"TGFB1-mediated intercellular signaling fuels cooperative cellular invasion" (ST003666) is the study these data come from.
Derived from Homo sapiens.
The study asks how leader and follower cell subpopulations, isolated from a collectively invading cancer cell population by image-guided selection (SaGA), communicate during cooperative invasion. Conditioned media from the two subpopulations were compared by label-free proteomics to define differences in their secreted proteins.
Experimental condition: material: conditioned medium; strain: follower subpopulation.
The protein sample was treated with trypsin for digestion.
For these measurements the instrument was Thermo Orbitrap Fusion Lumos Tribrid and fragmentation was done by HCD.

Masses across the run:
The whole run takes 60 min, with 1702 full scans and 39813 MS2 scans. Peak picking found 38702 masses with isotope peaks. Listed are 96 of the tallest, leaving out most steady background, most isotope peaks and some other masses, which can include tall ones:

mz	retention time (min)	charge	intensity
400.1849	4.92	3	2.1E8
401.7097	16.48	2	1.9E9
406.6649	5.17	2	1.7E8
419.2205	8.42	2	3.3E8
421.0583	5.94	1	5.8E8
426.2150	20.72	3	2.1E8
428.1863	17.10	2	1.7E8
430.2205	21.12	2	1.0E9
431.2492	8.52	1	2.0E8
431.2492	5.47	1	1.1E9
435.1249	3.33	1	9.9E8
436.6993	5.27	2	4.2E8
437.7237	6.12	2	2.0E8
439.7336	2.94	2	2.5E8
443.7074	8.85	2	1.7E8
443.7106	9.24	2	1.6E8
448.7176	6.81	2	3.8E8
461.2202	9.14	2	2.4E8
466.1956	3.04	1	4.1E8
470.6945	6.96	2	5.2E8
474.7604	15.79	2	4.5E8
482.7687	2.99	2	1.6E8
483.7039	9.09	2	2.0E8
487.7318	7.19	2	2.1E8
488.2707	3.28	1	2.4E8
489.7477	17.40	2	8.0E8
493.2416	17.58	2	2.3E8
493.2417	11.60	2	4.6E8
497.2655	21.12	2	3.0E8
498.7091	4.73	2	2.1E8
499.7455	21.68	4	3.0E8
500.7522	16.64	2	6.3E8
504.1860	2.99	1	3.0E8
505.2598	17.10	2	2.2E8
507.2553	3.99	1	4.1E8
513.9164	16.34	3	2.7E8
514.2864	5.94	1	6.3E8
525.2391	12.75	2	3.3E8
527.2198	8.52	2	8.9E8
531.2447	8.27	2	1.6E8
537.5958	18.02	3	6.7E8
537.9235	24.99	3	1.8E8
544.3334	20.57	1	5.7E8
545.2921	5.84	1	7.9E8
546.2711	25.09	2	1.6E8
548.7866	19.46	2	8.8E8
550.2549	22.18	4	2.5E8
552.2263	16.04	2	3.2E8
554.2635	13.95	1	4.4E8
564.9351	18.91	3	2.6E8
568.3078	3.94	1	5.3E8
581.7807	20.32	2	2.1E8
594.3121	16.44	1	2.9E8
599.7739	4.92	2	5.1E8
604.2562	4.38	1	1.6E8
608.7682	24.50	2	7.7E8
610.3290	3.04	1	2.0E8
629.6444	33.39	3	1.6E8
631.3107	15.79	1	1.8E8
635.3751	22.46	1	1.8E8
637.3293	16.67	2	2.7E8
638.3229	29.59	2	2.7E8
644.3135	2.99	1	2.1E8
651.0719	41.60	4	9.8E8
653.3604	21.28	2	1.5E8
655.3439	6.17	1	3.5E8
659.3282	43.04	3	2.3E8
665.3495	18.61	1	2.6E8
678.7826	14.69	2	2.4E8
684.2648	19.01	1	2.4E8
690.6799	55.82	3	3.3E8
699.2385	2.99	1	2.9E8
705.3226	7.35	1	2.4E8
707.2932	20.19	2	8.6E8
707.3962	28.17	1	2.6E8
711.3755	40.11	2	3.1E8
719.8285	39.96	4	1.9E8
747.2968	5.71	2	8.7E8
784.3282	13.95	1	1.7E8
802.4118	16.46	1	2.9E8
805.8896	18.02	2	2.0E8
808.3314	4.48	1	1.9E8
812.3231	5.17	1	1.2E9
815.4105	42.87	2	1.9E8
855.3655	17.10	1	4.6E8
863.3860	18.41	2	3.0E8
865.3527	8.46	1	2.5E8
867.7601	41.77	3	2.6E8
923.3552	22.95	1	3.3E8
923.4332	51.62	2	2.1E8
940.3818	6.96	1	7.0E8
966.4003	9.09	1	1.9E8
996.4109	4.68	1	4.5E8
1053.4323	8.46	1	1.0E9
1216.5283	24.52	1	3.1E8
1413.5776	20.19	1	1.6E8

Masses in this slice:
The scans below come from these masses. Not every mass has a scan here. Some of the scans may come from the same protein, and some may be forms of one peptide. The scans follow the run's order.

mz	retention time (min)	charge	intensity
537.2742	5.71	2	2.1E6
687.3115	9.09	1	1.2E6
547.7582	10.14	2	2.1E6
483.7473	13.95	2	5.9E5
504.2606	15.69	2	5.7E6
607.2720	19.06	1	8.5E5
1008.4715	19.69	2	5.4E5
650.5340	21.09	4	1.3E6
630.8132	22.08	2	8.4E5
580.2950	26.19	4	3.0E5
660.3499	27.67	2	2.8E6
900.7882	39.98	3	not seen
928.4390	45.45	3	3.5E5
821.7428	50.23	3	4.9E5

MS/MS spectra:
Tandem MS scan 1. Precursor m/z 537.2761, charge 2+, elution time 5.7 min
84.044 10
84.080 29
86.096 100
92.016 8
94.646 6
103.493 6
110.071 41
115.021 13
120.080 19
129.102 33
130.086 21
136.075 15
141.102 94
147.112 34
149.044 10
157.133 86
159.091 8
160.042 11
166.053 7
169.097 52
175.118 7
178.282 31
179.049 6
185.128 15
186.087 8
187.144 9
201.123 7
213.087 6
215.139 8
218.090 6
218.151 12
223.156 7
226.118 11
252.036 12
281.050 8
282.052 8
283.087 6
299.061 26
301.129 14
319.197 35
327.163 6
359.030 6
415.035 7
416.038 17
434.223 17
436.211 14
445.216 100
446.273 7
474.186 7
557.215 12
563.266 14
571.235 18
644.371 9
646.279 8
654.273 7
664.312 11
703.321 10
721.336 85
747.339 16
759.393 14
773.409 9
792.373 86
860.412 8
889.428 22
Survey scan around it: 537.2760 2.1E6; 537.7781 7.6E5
Match: ALPAGTEDTAK (prob. 99%)
Annotation:
84.044 10 Imm-E-H2O
84.080 29 Imm-K-NH3
86.096 100 Imm-L/I
92.016 8 ?
94.646 6 ?
103.493 6 ?
110.071 41 ?
115.021 13 ?
120.080 19 ?
129.102 33 y1-H2O
130.086 21 y1-NH3
136.075 15 ?
141.102 94 PA-CO internal
147.112 34 y1
149.044 10 ?
157.133 86 a2
159.091 8 ?
160.042 11 ?
166.053 7 ?
169.097 52 PA internal
175.118 7 ?
178.282 31 ?
179.049 6 ?
185.128 15 b2
186.087 8 ?
187.144 9 ?
201.123 7 y2-NH3
213.087 6 ?
215.139 8 ?
218.090 6 ?
218.151 12 y2
223.156 7 ?
226.118 11 PAG internal
252.036 12 ?
281.050 8 ?
282.052 8 ?
283.087 6 ?
299.061 26 ?
301.129 14 ?
319.197 35 y3
327.163 6 PAGT internal
359.030 6 ?
415.035 7 ?
416.038 17 ?
434.223 17 y4
436.211 14 y9-H2O++
445.216 100 y9++
446.273 7 ?
474.186 7 ?
557.215 12 ?
563.266 14 y5
571.235 18 PAGTED internal
644.371 9 ?
646.279 8 ?
654.273 7 ?
664.312 11 y6
703.321 10 y7-H2O
721.336 85 y7
747.339 16 ?
759.393 14 ?
773.409 9 ?
792.373 86 y8
860.412 8 ?
889.428 22 y9

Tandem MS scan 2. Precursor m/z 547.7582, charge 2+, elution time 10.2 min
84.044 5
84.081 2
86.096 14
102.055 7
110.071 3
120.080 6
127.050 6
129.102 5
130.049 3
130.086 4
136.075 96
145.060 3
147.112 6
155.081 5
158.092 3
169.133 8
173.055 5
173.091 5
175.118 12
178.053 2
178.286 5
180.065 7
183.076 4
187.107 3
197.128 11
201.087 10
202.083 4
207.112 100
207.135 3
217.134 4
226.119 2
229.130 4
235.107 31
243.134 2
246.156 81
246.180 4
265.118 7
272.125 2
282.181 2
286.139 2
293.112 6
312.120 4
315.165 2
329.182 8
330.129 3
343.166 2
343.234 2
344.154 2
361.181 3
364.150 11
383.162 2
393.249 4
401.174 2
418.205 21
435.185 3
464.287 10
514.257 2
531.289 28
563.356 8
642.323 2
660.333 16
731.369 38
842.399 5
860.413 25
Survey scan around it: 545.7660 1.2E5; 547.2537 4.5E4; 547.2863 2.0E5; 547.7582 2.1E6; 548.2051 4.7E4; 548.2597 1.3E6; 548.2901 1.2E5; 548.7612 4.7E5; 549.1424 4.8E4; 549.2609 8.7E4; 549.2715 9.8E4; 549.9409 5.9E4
Match: AYEAELGDAR (prob. 99%)
Annotation:
84.044 5 Imm-E-H2O
84.081 2 ?
86.096 14 Imm-L/I
102.055 7 Imm-E
110.071 3 ?
120.080 6 ?
127.050 6 ?
129.102 5 ?
130.049 3 ?
130.086 4 ?
136.075 96 Imm-Y
145.060 3 GD-CO internal
147.112 6 ?
155.081 5 ?
158.092 3 y1-NH3
169.133 8 ?
173.055 5 GD internal
173.091 5 EA-CO internal
175.118 12 y1
178.053 2 ?
178.286 5 ?
180.065 7 ?
183.076 4 EA-H2O internal
187.107 3 ?
197.128 11 ?
201.087 10 EA internal
202.083 4 ?
207.112 100 a2
207.135 3 ?
217.134 4 ?
226.119 2 ?
229.130 4 y2-NH3
235.107 31 b2
243.134 2 EL internal
246.156 81 y2
246.180 4 ?
265.118 7 YE-CO internal
272.125 2 ?
282.181 2 ?
286.139 2 LGD internal
293.112 6 YE internal
312.120 4 EAE-H2O internal
315.165 2 ?
329.182 8 ?
330.129 3 EAE internal
343.166 2 ?
343.234 2 ?
344.154 2 y3-NH3
361.181 3 y3
364.150 11 b3
383.162 2 ?
393.249 4 ?
401.174 2 y4-NH3
418.205 21 y4
435.185 3 b4
464.287 10 ?
514.257 2 y5-NH3
531.289 28 y5
563.356 8 ?
642.323 2 y6-H2O
660.333 16 y6
731.369 38 y7
842.399 5 y8-H2O
860.413 25 y8

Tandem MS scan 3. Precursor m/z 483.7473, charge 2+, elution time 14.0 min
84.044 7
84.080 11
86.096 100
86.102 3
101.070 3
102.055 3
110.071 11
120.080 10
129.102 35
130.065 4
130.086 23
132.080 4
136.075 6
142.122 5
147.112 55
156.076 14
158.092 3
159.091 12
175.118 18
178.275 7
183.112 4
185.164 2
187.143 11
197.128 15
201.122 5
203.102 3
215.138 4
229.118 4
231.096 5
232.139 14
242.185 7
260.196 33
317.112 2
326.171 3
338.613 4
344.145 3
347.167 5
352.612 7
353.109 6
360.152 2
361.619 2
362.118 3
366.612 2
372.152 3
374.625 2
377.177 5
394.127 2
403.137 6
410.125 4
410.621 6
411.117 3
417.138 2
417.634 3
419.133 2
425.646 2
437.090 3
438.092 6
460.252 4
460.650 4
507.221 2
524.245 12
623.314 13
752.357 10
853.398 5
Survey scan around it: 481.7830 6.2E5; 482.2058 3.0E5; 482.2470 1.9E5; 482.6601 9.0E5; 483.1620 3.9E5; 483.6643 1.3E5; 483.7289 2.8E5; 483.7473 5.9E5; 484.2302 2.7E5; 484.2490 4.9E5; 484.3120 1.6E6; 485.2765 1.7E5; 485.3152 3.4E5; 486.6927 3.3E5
Match: ITEVFSDR (prob. 99%)
Annotation:
84.044 7 Imm-E-H2O
84.080 11 ?
86.096 100 Imm-L/I
86.102 3 ?
101.070 3 ?
102.055 3 Imm-E
110.071 11 ?
120.080 10 Imm-F
129.102 35 ?
130.065 4 ?
130.086 23 ?
132.080 4 ?
136.075 6 ?
142.122 5 ?
147.112 55 ?
156.076 14 ?
158.092 3 y1-NH3
159.091 12 ?
175.118 18 y1
178.275 7 ?
183.112 4 ?
185.164 2 ?
187.143 11 a2
197.128 15 b2-H2O
201.122 5 ?
203.102 3 ?
215.138 4 b2
229.118 4 ?
231.096 5 ?
232.139 14 ?
242.185 7 ?
260.196 33 ?
317.112 2 ?
326.171 3 b3-H2O
338.613 4 ?
344.145 3 ?
347.167 5 ?
352.612 7 ?
353.109 6 ?
360.152 2 y3-NH3
361.619 2 ?
362.118 3 ?
366.612 2 ?
372.152 3 ?
374.625 2 ?
377.177 5 y3
394.127 2 ?
403.137 6 ?
410.125 4 ?
410.621 6 ?
411.117 3 ?
417.138 2 ?
417.634 3 ?
419.133 2 ?
425.646 2 ?
437.090 3 ?
438.092 6 ?
460.252 4 ?
460.650 4 ?
507.221 2 y4-NH3
524.245 12 y4
623.314 13 y5
752.357 10 y6
853.398 5 y7

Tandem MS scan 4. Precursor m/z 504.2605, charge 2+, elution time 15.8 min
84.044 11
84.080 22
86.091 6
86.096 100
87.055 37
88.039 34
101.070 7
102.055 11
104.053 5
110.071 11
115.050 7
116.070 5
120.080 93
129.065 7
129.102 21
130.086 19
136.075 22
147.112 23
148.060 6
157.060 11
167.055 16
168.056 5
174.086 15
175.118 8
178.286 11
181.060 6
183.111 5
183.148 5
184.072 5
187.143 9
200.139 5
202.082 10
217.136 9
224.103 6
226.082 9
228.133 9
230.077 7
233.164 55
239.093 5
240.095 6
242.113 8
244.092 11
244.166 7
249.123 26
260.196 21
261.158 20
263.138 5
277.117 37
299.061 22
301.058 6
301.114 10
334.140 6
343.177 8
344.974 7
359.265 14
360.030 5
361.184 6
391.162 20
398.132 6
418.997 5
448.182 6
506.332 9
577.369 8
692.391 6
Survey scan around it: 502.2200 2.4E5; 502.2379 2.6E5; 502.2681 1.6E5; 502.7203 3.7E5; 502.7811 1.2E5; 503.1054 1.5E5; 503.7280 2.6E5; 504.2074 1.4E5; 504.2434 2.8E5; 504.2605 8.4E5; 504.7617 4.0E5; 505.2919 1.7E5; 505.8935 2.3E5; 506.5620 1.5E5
Match: NSNDAFVLK (prob. 99%)
Annotation:
84.044 11 ?
84.080 22 Imm-K-NH3
86.091 6 ?
86.096 100 Imm-L/I
87.055 37 a1
88.039 34 Imm-D
101.070 7 ?
102.055 11 ?
104.053 5 ?
110.071 11 ?
115.050 7 ?
116.070 5 ?
120.080 93 Imm-F
129.065 7 ?
129.102 21 y1-H2O
130.086 19 y1-NH3
136.075 22 ?
147.112 23 y1
148.060 6 ?
157.060 11 ?
167.055 16 ?
168.056 5 ?
174.086 15 a2
175.118 8 ?
178.286 11 ?
181.060 6 ?
183.111 5 ?
183.148 5 ?
184.072 5 b2-H2O
187.143 9 ?
200.139 5 ?
202.082 10 b2
217.136 9 ?
224.103 6 ?
226.082 9 ?
228.133 9 ?
230.077 7 ?
233.164 55 ?
239.093 5 ?
240.095 6 ?
242.113 8 ?
244.092 11 ?
244.166 7 ?
249.123 26 ?
260.196 21 y2
261.158 20 ?
263.138 5 ?
277.117 37 ?
299.061 22 ?
301.058 6 ?
301.114 10 NDA internal
334.140 6 DAF internal
343.177 8 ?
344.974 7 ?
359.265 14 y3
360.030 5 ?
361.184 6 ?
391.162 20 ?
398.132 6 ?
418.997 5 ?
448.182 6 NDAF internal
506.332 9 y4
577.369 8 y5
692.391 6 y6

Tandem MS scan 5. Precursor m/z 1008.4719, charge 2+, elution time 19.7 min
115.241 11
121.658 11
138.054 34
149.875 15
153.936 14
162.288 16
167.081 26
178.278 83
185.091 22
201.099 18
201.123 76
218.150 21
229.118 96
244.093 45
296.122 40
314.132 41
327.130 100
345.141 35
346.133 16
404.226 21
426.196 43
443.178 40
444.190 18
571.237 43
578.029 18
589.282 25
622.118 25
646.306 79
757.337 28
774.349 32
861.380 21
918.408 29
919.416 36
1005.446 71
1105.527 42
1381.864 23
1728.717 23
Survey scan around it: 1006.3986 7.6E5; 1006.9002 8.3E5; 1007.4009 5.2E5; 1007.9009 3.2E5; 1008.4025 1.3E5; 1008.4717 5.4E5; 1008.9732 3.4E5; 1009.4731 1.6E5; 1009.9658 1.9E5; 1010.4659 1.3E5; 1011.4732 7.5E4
Match: VELPSEEQVSGSQGPSEEK (prob. 90%)
Annotation:
115.241 11 ?
121.658 11 ?
138.054 34 ?
149.875 15 ?
153.936 14 ?
162.288 16 ?
167.081 26 ?
178.278 83 ?
185.091 22 ?
201.099 18 ?
201.123 76 a2
218.150 21 ?
229.118 96 b2
244.093 45 ?
296.122 40 PSE-H2O internal
314.132 41 PSE internal
327.130 100 ?
345.141 35 ?
346.133 16 ?
404.226 21 ?
426.196 43 ?
443.178 40 PSEE internal
444.190 18 ?
571.237 43 PSEEQ internal
578.029 18 ?
589.282 25 y5
622.118 25 ?
646.306 79 y6
757.337 28 y7-NH3
774.349 32 y7
861.380 21 y8
918.408 29 y9
919.416 36 ?
1005.446 71 y10
1105.527 42 ?
1381.864 23 ?
1728.717 23 ?

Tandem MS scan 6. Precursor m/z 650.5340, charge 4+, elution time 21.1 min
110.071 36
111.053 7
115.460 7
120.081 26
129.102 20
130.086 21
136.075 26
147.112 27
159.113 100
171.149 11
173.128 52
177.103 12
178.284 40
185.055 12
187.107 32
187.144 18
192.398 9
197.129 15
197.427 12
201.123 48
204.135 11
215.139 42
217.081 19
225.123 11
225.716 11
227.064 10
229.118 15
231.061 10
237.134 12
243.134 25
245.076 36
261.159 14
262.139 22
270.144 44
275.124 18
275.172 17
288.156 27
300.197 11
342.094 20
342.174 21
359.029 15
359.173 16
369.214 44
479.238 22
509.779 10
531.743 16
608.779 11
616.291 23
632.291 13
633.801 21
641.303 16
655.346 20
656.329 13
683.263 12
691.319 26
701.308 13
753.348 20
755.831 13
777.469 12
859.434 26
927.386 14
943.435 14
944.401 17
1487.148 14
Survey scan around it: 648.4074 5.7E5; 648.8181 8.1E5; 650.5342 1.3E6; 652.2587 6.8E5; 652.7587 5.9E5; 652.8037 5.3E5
Match: SVTVVEDDEDEDGDDLLHHHHVS (prob. 90%)
Annotation:
110.071 36 Imm-H
111.053 7 ?
115.460 7 ?
120.081 26 ?
129.102 20 ?
130.086 21 ?
136.075 26 ?
147.112 27 ?
159.113 100 a2
171.149 11 ?
173.128 52 ?
177.103 12 ?
178.284 40 ?
185.055 12 ?
187.107 32 b2
187.144 18 ?
192.398 9 ?
197.129 15 ?
197.427 12 ?
201.123 48 ?
204.135 11 ?
215.139 42 ?
217.081 19 ?
225.123 11 ?
225.716 11 ?
227.064 10 ?
229.118 15 ?
231.061 10 ?
237.134 12 ?
243.134 25 ?
245.076 36 ?
261.159 14 ?
262.139 22 ?
270.144 44 b3-H2O
275.124 18 ?
275.172 17 ?
288.156 27 b3
300.197 11 ?
342.094 20 ?
342.174 21 y3
359.029 15 ?
359.173 16 ?
369.214 44 b4-H2O
479.238 22 y4
509.779 10 ?
531.743 16 ?
608.779 11 ?
616.291 23 y5
632.291 13 ?
633.801 21 y11++
641.303 16 ?
655.346 20 ?
656.329 13 ?
683.263 12 ?
691.319 26 y12++
701.308 13 ?
753.348 20 y6
755.831 13 y13++
777.469 12 ?
859.434 26 ?
927.386 14 ?
943.435 14 ?
944.401 17 ?
1487.148 14 ?

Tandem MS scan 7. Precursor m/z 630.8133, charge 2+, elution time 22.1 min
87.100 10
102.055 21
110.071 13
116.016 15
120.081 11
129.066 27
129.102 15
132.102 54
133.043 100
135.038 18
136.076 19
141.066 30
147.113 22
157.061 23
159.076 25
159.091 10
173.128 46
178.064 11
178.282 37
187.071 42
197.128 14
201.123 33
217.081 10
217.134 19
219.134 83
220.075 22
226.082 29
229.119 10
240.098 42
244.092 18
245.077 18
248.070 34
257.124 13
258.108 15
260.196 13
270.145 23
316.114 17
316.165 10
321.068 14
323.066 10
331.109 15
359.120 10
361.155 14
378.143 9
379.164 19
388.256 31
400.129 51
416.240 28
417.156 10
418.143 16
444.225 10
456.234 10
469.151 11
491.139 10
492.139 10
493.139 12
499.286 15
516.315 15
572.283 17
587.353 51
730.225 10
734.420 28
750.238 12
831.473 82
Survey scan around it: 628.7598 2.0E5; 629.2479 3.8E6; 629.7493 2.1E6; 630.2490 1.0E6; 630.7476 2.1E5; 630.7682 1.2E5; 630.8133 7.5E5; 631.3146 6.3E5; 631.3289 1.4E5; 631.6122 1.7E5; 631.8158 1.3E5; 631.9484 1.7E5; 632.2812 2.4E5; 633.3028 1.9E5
Match: ADENPFAQGALK (prob. 99%)
Annotation:
87.100 10 ?
102.055 21 Imm-E
110.071 13 ?
116.016 15 ?
120.081 11 Imm-F
129.066 27 ?
129.102 15 y1-H2O
132.102 54 ?
133.043 100 ?
135.038 18 ?
136.076 19 ?
141.066 30 ?
147.113 22 y1
157.061 23 ?
159.076 25 a2
159.091 10 ?
173.128 46 ?
178.064 11 ?
178.282 37 ?
187.071 42 b2
197.128 14 ?
201.123 33 ?
217.081 10 ?
217.134 19 ?
219.134 83 ?
220.075 22 ?
226.082 29 ?
229.119 10 ?
240.098 42 ?
244.092 18 ?
245.077 18 ?
248.070 34 ?
257.124 13 AQG internal
258.108 15 ?
260.196 13 y2
270.145 23 ?
316.114 17 b3
316.165 10 PFA internal
321.068 14 ?
323.066 10 ?
331.109 15 ?
359.120 10 DEN internal
361.155 14 ?
378.143 9 ?
379.164 19 ?
388.256 31 y4
400.129 51 ?
416.240 28 y8++
417.156 10 ?
418.143 16 ?
444.225 10 PFAQ internal
456.234 10 ?
469.151 11 ?
491.139 10 ?
492.139 10 ?
493.139 12 ?
499.286 15 y5-NH3
516.315 15 y5
572.283 17 PFAQGA internal
587.353 51 y6
730.225 10 ?
734.420 28 y7
750.238 12 ?
831.473 82 y8

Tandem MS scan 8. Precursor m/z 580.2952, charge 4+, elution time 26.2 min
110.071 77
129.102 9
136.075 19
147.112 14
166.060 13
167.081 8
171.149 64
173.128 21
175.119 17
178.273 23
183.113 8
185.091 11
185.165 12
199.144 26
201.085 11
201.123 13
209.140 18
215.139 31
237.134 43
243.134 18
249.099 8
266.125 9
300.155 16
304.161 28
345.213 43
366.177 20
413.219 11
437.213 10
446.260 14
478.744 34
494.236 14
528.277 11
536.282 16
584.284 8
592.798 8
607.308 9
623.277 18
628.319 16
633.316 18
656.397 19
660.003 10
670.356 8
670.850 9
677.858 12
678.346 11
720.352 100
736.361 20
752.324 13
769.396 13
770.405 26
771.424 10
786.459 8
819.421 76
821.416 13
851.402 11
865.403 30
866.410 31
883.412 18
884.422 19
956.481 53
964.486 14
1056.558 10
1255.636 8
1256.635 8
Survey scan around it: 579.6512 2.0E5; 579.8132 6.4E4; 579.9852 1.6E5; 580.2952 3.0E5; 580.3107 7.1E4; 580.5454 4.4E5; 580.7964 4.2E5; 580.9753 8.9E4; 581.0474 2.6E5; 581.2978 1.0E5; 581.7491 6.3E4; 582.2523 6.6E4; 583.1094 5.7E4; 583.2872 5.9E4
Match: IEVHQEEVVAEVHVSTVEER (prob. 99%)
Annotation:
110.071 77 Imm-H
129.102 9 ?
136.075 19 ?
147.112 14 ?
166.060 13 ?
167.081 8 ?
171.149 64 VV-CO internal
173.128 21 TV-CO internal
175.119 17 y1
178.273 23 ?
183.113 8 TV-H2O internal
185.091 11 ?
185.165 12 ?
199.144 26 VV internal
201.085 11 AE internal
201.123 13 TV internal
209.140 18 VH-CO internal
215.139 31 a2
237.134 43 VH internal
243.134 18 b2
249.099 8 ?
266.125 9 HQ internal
300.155 16 VAE internal
304.161 28 y2
345.213 43 ?
366.177 20 EVH internal
413.219 11 ?
437.213 10 AEVH internal
446.260 14 ?
478.744 34 y8++
494.236 14 EVHQ internal
528.277 11 y9++
536.282 16 ?
584.284 8 y10-NH3++
592.798 8 y10++
607.308 9 ?
623.277 18 ?
628.319 16 y11++
633.316 18 y5
656.397 19 ?
660.003 10 ?
670.356 8 ?
670.850 9 ?
677.858 12 y12++
678.346 11 ?
720.352 100 y6
736.361 20 b6
752.324 13 ?
769.396 13 ?
770.405 26 ?
771.424 10 ?
786.459 8 ?
819.421 76 y7
821.416 13 ?
851.402 11 ?
865.403 30 b7
866.410 31 b7 iso1
883.412 18 ?
884.422 19 ?
956.481 53 y8
964.486 14 ?
1056.558 10 ?
1255.636 8 y11
1256.635 8 y11 iso1

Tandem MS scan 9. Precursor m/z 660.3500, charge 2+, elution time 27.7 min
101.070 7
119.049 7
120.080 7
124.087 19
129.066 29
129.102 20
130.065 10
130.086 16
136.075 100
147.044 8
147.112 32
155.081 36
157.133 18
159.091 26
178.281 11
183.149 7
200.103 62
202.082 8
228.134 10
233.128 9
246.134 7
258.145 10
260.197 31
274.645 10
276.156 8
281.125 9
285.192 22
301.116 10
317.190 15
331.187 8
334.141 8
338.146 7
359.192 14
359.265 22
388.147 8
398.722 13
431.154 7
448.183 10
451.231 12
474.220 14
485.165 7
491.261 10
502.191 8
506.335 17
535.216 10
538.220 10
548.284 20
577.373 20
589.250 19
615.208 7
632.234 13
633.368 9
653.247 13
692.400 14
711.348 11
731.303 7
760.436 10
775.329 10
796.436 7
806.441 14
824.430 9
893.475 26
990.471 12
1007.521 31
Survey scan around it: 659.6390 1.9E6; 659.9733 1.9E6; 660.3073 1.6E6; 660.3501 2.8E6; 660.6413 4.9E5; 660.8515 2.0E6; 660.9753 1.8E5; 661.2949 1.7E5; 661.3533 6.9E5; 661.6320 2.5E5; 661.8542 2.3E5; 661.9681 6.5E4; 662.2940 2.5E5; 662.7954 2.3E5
Compared with scan 4, the neutral mass is about 312.18 Da heavier. Shared peaks include scan 4's y1, y2, y3, y4, y5 and y6.
Match: AGALNSNDAFVLK (prob. 99%)
Annotation:
101.070 7 a2
119.049 7 ?
120.080 7 Imm-F
124.087 19 ?
129.066 29 b2
129.102 20 y1-H2O
130.065 10 ?
130.086 16 y1-NH3
136.075 100 ?
147.044 8 ?
147.112 32 y1
155.081 36 ?
157.133 18 ?
159.091 26 ?
178.281 11 ?
183.149 7 ?
200.103 62 b3
202.082 8 ?
228.134 10 ?
233.128 9 ?
246.134 7 ?
258.145 10 ?
260.197 31 y2
274.645 10 ?
276.156 8 ?
281.125 9 ?
285.192 22 ?
301.116 10 NDA internal
317.190 15 ?
331.187 8 ?
334.141 8 DAF internal
338.146 7 ?
359.192 14 ?
359.265 22 y3
388.147 8 SNDA internal
398.722 13 ?
431.154 7 NSND internal
448.183 10 NDAF internal
451.231 12 ?
474.220 14 ?
485.165 7 ?
491.261 10 ?
502.191 8 ?
506.335 17 y4
535.216 10 ?
538.220 10 ?
548.284 20 ?
577.373 20 y5
589.250 19 ?
615.208 7 ?
632.234 13 ?
633.368 9 ?
653.247 13 ?
692.400 14 y6
711.348 11 ?
731.303 7 ?
760.436 10 ?
775.329 10 ?
796.436 7 ?
806.441 14 y7
824.430 9 ?
893.475 26 y8
990.471 12 ?
1007.521 31 y9

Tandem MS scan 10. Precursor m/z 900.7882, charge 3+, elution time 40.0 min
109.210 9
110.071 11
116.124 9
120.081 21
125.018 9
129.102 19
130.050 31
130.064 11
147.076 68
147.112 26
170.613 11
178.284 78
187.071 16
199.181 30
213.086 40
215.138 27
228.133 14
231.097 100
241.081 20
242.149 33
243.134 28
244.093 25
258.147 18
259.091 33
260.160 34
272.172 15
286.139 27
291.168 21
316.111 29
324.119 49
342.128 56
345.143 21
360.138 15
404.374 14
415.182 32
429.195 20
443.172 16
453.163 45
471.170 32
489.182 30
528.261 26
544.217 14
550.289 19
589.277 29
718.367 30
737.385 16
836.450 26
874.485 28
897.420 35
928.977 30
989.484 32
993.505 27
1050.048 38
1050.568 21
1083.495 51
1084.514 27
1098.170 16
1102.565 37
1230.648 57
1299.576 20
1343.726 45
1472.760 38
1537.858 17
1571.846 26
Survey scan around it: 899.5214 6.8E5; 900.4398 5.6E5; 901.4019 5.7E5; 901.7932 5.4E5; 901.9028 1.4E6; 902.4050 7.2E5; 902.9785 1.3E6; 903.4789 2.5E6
Match: EETEIIEGEVVEIQIDRPATGTGSK (prob. 99%)
Annotation:
109.210 9 ?
110.071 11 ?
116.124 9 ?
120.081 21 ?
125.018 9 ?
129.102 19 y1-H2O
130.050 31 ?
130.064 11 ?
147.076 68 ?
147.112 26 y1
170.613 11 ?
178.284 78 ?
187.071 16 EG internal
199.181 30 ?
213.086 40 ?
215.138 27 EI-CO internal
228.133 14 ?
231.097 100 a2
241.081 20 b2-H2O
242.149 33 IQ internal
243.134 28 EI internal
244.093 25 ?
258.147 18 ?
259.091 33 b2
260.160 34 ?
272.172 15 ?
286.139 27 GEV internal
291.168 21 y3
316.111 29 EGE internal
324.119 49 ?
342.128 56 b3-H2O
345.143 21 ?
360.138 15 b3
404.374 14 ?
415.182 32 EGEV internal
429.195 20 IEGE internal
443.172 16 ?
453.163 45 ?
471.170 32 b4-H2O
489.182 30 b4
528.261 26 ?
544.217 14 ?
550.289 19 y6
589.277 29 ?
718.367 30 y8
737.385 16 ?
836.450 26 ?
874.485 28 y9
897.420 35 ?
928.977 30 y18++
989.484 32 y10
993.505 27 y19++
1050.048 38 y20++
1050.568 21 ?
1083.495 51 ?
1084.514 27 ?
1098.170 16 ?
1102.565 37 y11
1230.648 57 y12
1299.576 20 ?
1343.726 45 y13
1472.760 38 y14
1537.858 17 ?
1571.846 26 y15

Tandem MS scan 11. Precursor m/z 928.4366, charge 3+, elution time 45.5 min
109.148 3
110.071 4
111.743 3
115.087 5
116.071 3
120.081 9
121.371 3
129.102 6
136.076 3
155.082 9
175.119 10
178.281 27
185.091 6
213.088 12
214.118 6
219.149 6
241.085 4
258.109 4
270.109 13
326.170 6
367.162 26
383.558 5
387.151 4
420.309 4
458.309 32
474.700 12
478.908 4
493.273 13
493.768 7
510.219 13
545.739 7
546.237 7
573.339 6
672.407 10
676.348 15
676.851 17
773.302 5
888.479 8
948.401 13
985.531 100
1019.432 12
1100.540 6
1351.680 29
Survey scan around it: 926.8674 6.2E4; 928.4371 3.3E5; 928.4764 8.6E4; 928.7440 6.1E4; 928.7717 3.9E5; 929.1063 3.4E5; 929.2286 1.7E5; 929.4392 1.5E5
Match: FVDEQEEAAAAAAEPGPDPSEVDGLLR (prob. 90%)
Annotation:
109.148 3 ?
110.071 4 ?
111.743 3 ?
115.087 5 ?
116.071 3 ?
120.081 9 Imm-F
121.371 3 ?
129.102 6 ?
136.076 3 ?
155.082 9 PG internal
175.119 10 y1
178.281 27 ?
185.091 6 PS internal
213.088 12 PD internal
214.118 6 AAA internal
219.149 6 a2
241.085 4 ?
258.109 4 EQ internal
270.109 13 GPD internal
326.170 6 ?
367.162 26 PGPD internal
383.558 5 ?
387.151 4 EQE internal
420.309 4 ?
458.309 32 y4
474.700 12 ?
478.908 4 ?
493.273 13 y9++
493.768 7 ?
510.219 13 ?
545.739 7 ?
546.237 7 ?
573.339 6 y5
672.407 10 y6
676.348 15 y13++
676.851 17 y13++ iso1
773.302 5 ?
888.479 8 y8
948.401 13 b8
985.531 100 y9
1019.432 12 b9
1100.540 6 y10
1351.680 29 y13

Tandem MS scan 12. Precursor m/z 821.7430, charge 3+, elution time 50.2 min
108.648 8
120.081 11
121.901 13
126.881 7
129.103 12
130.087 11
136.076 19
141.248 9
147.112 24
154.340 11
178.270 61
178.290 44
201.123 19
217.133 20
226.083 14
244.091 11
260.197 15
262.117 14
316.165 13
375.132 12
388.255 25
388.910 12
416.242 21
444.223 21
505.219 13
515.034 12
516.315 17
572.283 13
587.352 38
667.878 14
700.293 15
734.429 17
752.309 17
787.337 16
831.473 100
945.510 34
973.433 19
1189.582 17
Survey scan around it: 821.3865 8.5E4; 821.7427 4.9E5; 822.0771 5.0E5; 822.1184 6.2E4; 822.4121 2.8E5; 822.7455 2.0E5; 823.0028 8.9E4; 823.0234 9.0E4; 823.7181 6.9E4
Relative to scan 7, this peptide measures about 1202.60 Da heavier. Shared peaks include that scan's y1, y2, y4, y5, y6, y7, y8 and y8++.
Match: VSNGAGTMSVSLVADENPFAQGALK (prob. 90%)
Annotation:
108.648 8 ?
120.081 11 Imm-F
121.901 13 ?
126.881 7 ?
129.103 12 y1-H2O
130.087 11 y1-NH3
136.076 19 ?
141.248 9 ?
147.112 24 y1
154.340 11 ?
178.270 61 ?
178.290 44 ?
201.123 19 SL internal
217.133 20 ?
226.083 14 EN-H2O internal
244.091 11 EN internal
260.197 15 y2
262.117 14 ?
316.165 13 PFA internal
375.132 12 ?
388.255 25 y4
388.910 12 ?
416.242 21 y8++
444.223 21 PFAQ internal
505.219 13 ?
515.034 12 ?
516.315 17 y5
572.283 13 PFAQGA internal
587.352 38 y6
667.878 14 ?
700.293 15 ?
734.429 17 y7
752.309 17 ?
787.337 16 b9-H2O
831.473 100 y8
945.510 34 y9
973.433 19 b11-H2O
1189.582 17 y11

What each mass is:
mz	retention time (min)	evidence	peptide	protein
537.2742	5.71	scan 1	ALPAGTEDTAK	GSN
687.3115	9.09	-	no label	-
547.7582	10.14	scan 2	AYEAELGDAR	LMNA
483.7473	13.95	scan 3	ITEVFSDR	SERPINA1 of Bos taurus, a contaminant
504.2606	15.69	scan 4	NSNDAFVLK	GSN
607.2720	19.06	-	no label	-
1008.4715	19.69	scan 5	VELPSEEQVSGSQGPSEEK	AKAP12
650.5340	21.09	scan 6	SVTVVEDDEDEDGDDLLHHHHVS	a variant or close relative of LMNA
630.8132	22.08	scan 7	ADENPFAQGALK	GSN
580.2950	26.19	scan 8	IEVHQEEVVAEVHVSTVEER	AKAP12
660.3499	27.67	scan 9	AGALNSNDAFVLK	GSN
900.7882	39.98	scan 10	EETEIIEGEVVEIQIDRPATGTGSK	RUVBL2
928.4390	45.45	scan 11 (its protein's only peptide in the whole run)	FVDEQEEAAAAAAEPGPDPSEVDGLLR	ARPC5L (rests on one peptide)
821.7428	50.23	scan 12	VSNGAGTMSVSLVADENPFAQGALK	GSN

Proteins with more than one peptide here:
- Scans 1, 4, 7, 9 and 12: 5 peptides of Gelsolin (GSN, P06396). These scans cover residues 279-289, 303-327 and 585-597 of its 782 residues.
- Scans 2 and 6: 2 peptides of Prelamin-A/C (LMNA, P02545) or of its close relatives.
- Scans 5 and 8: 2 peptides of A-kinase anchor protein 12 (AKAP12, Q02952). These scans cover residues 377-395 and 408-427 of its 1782 residues.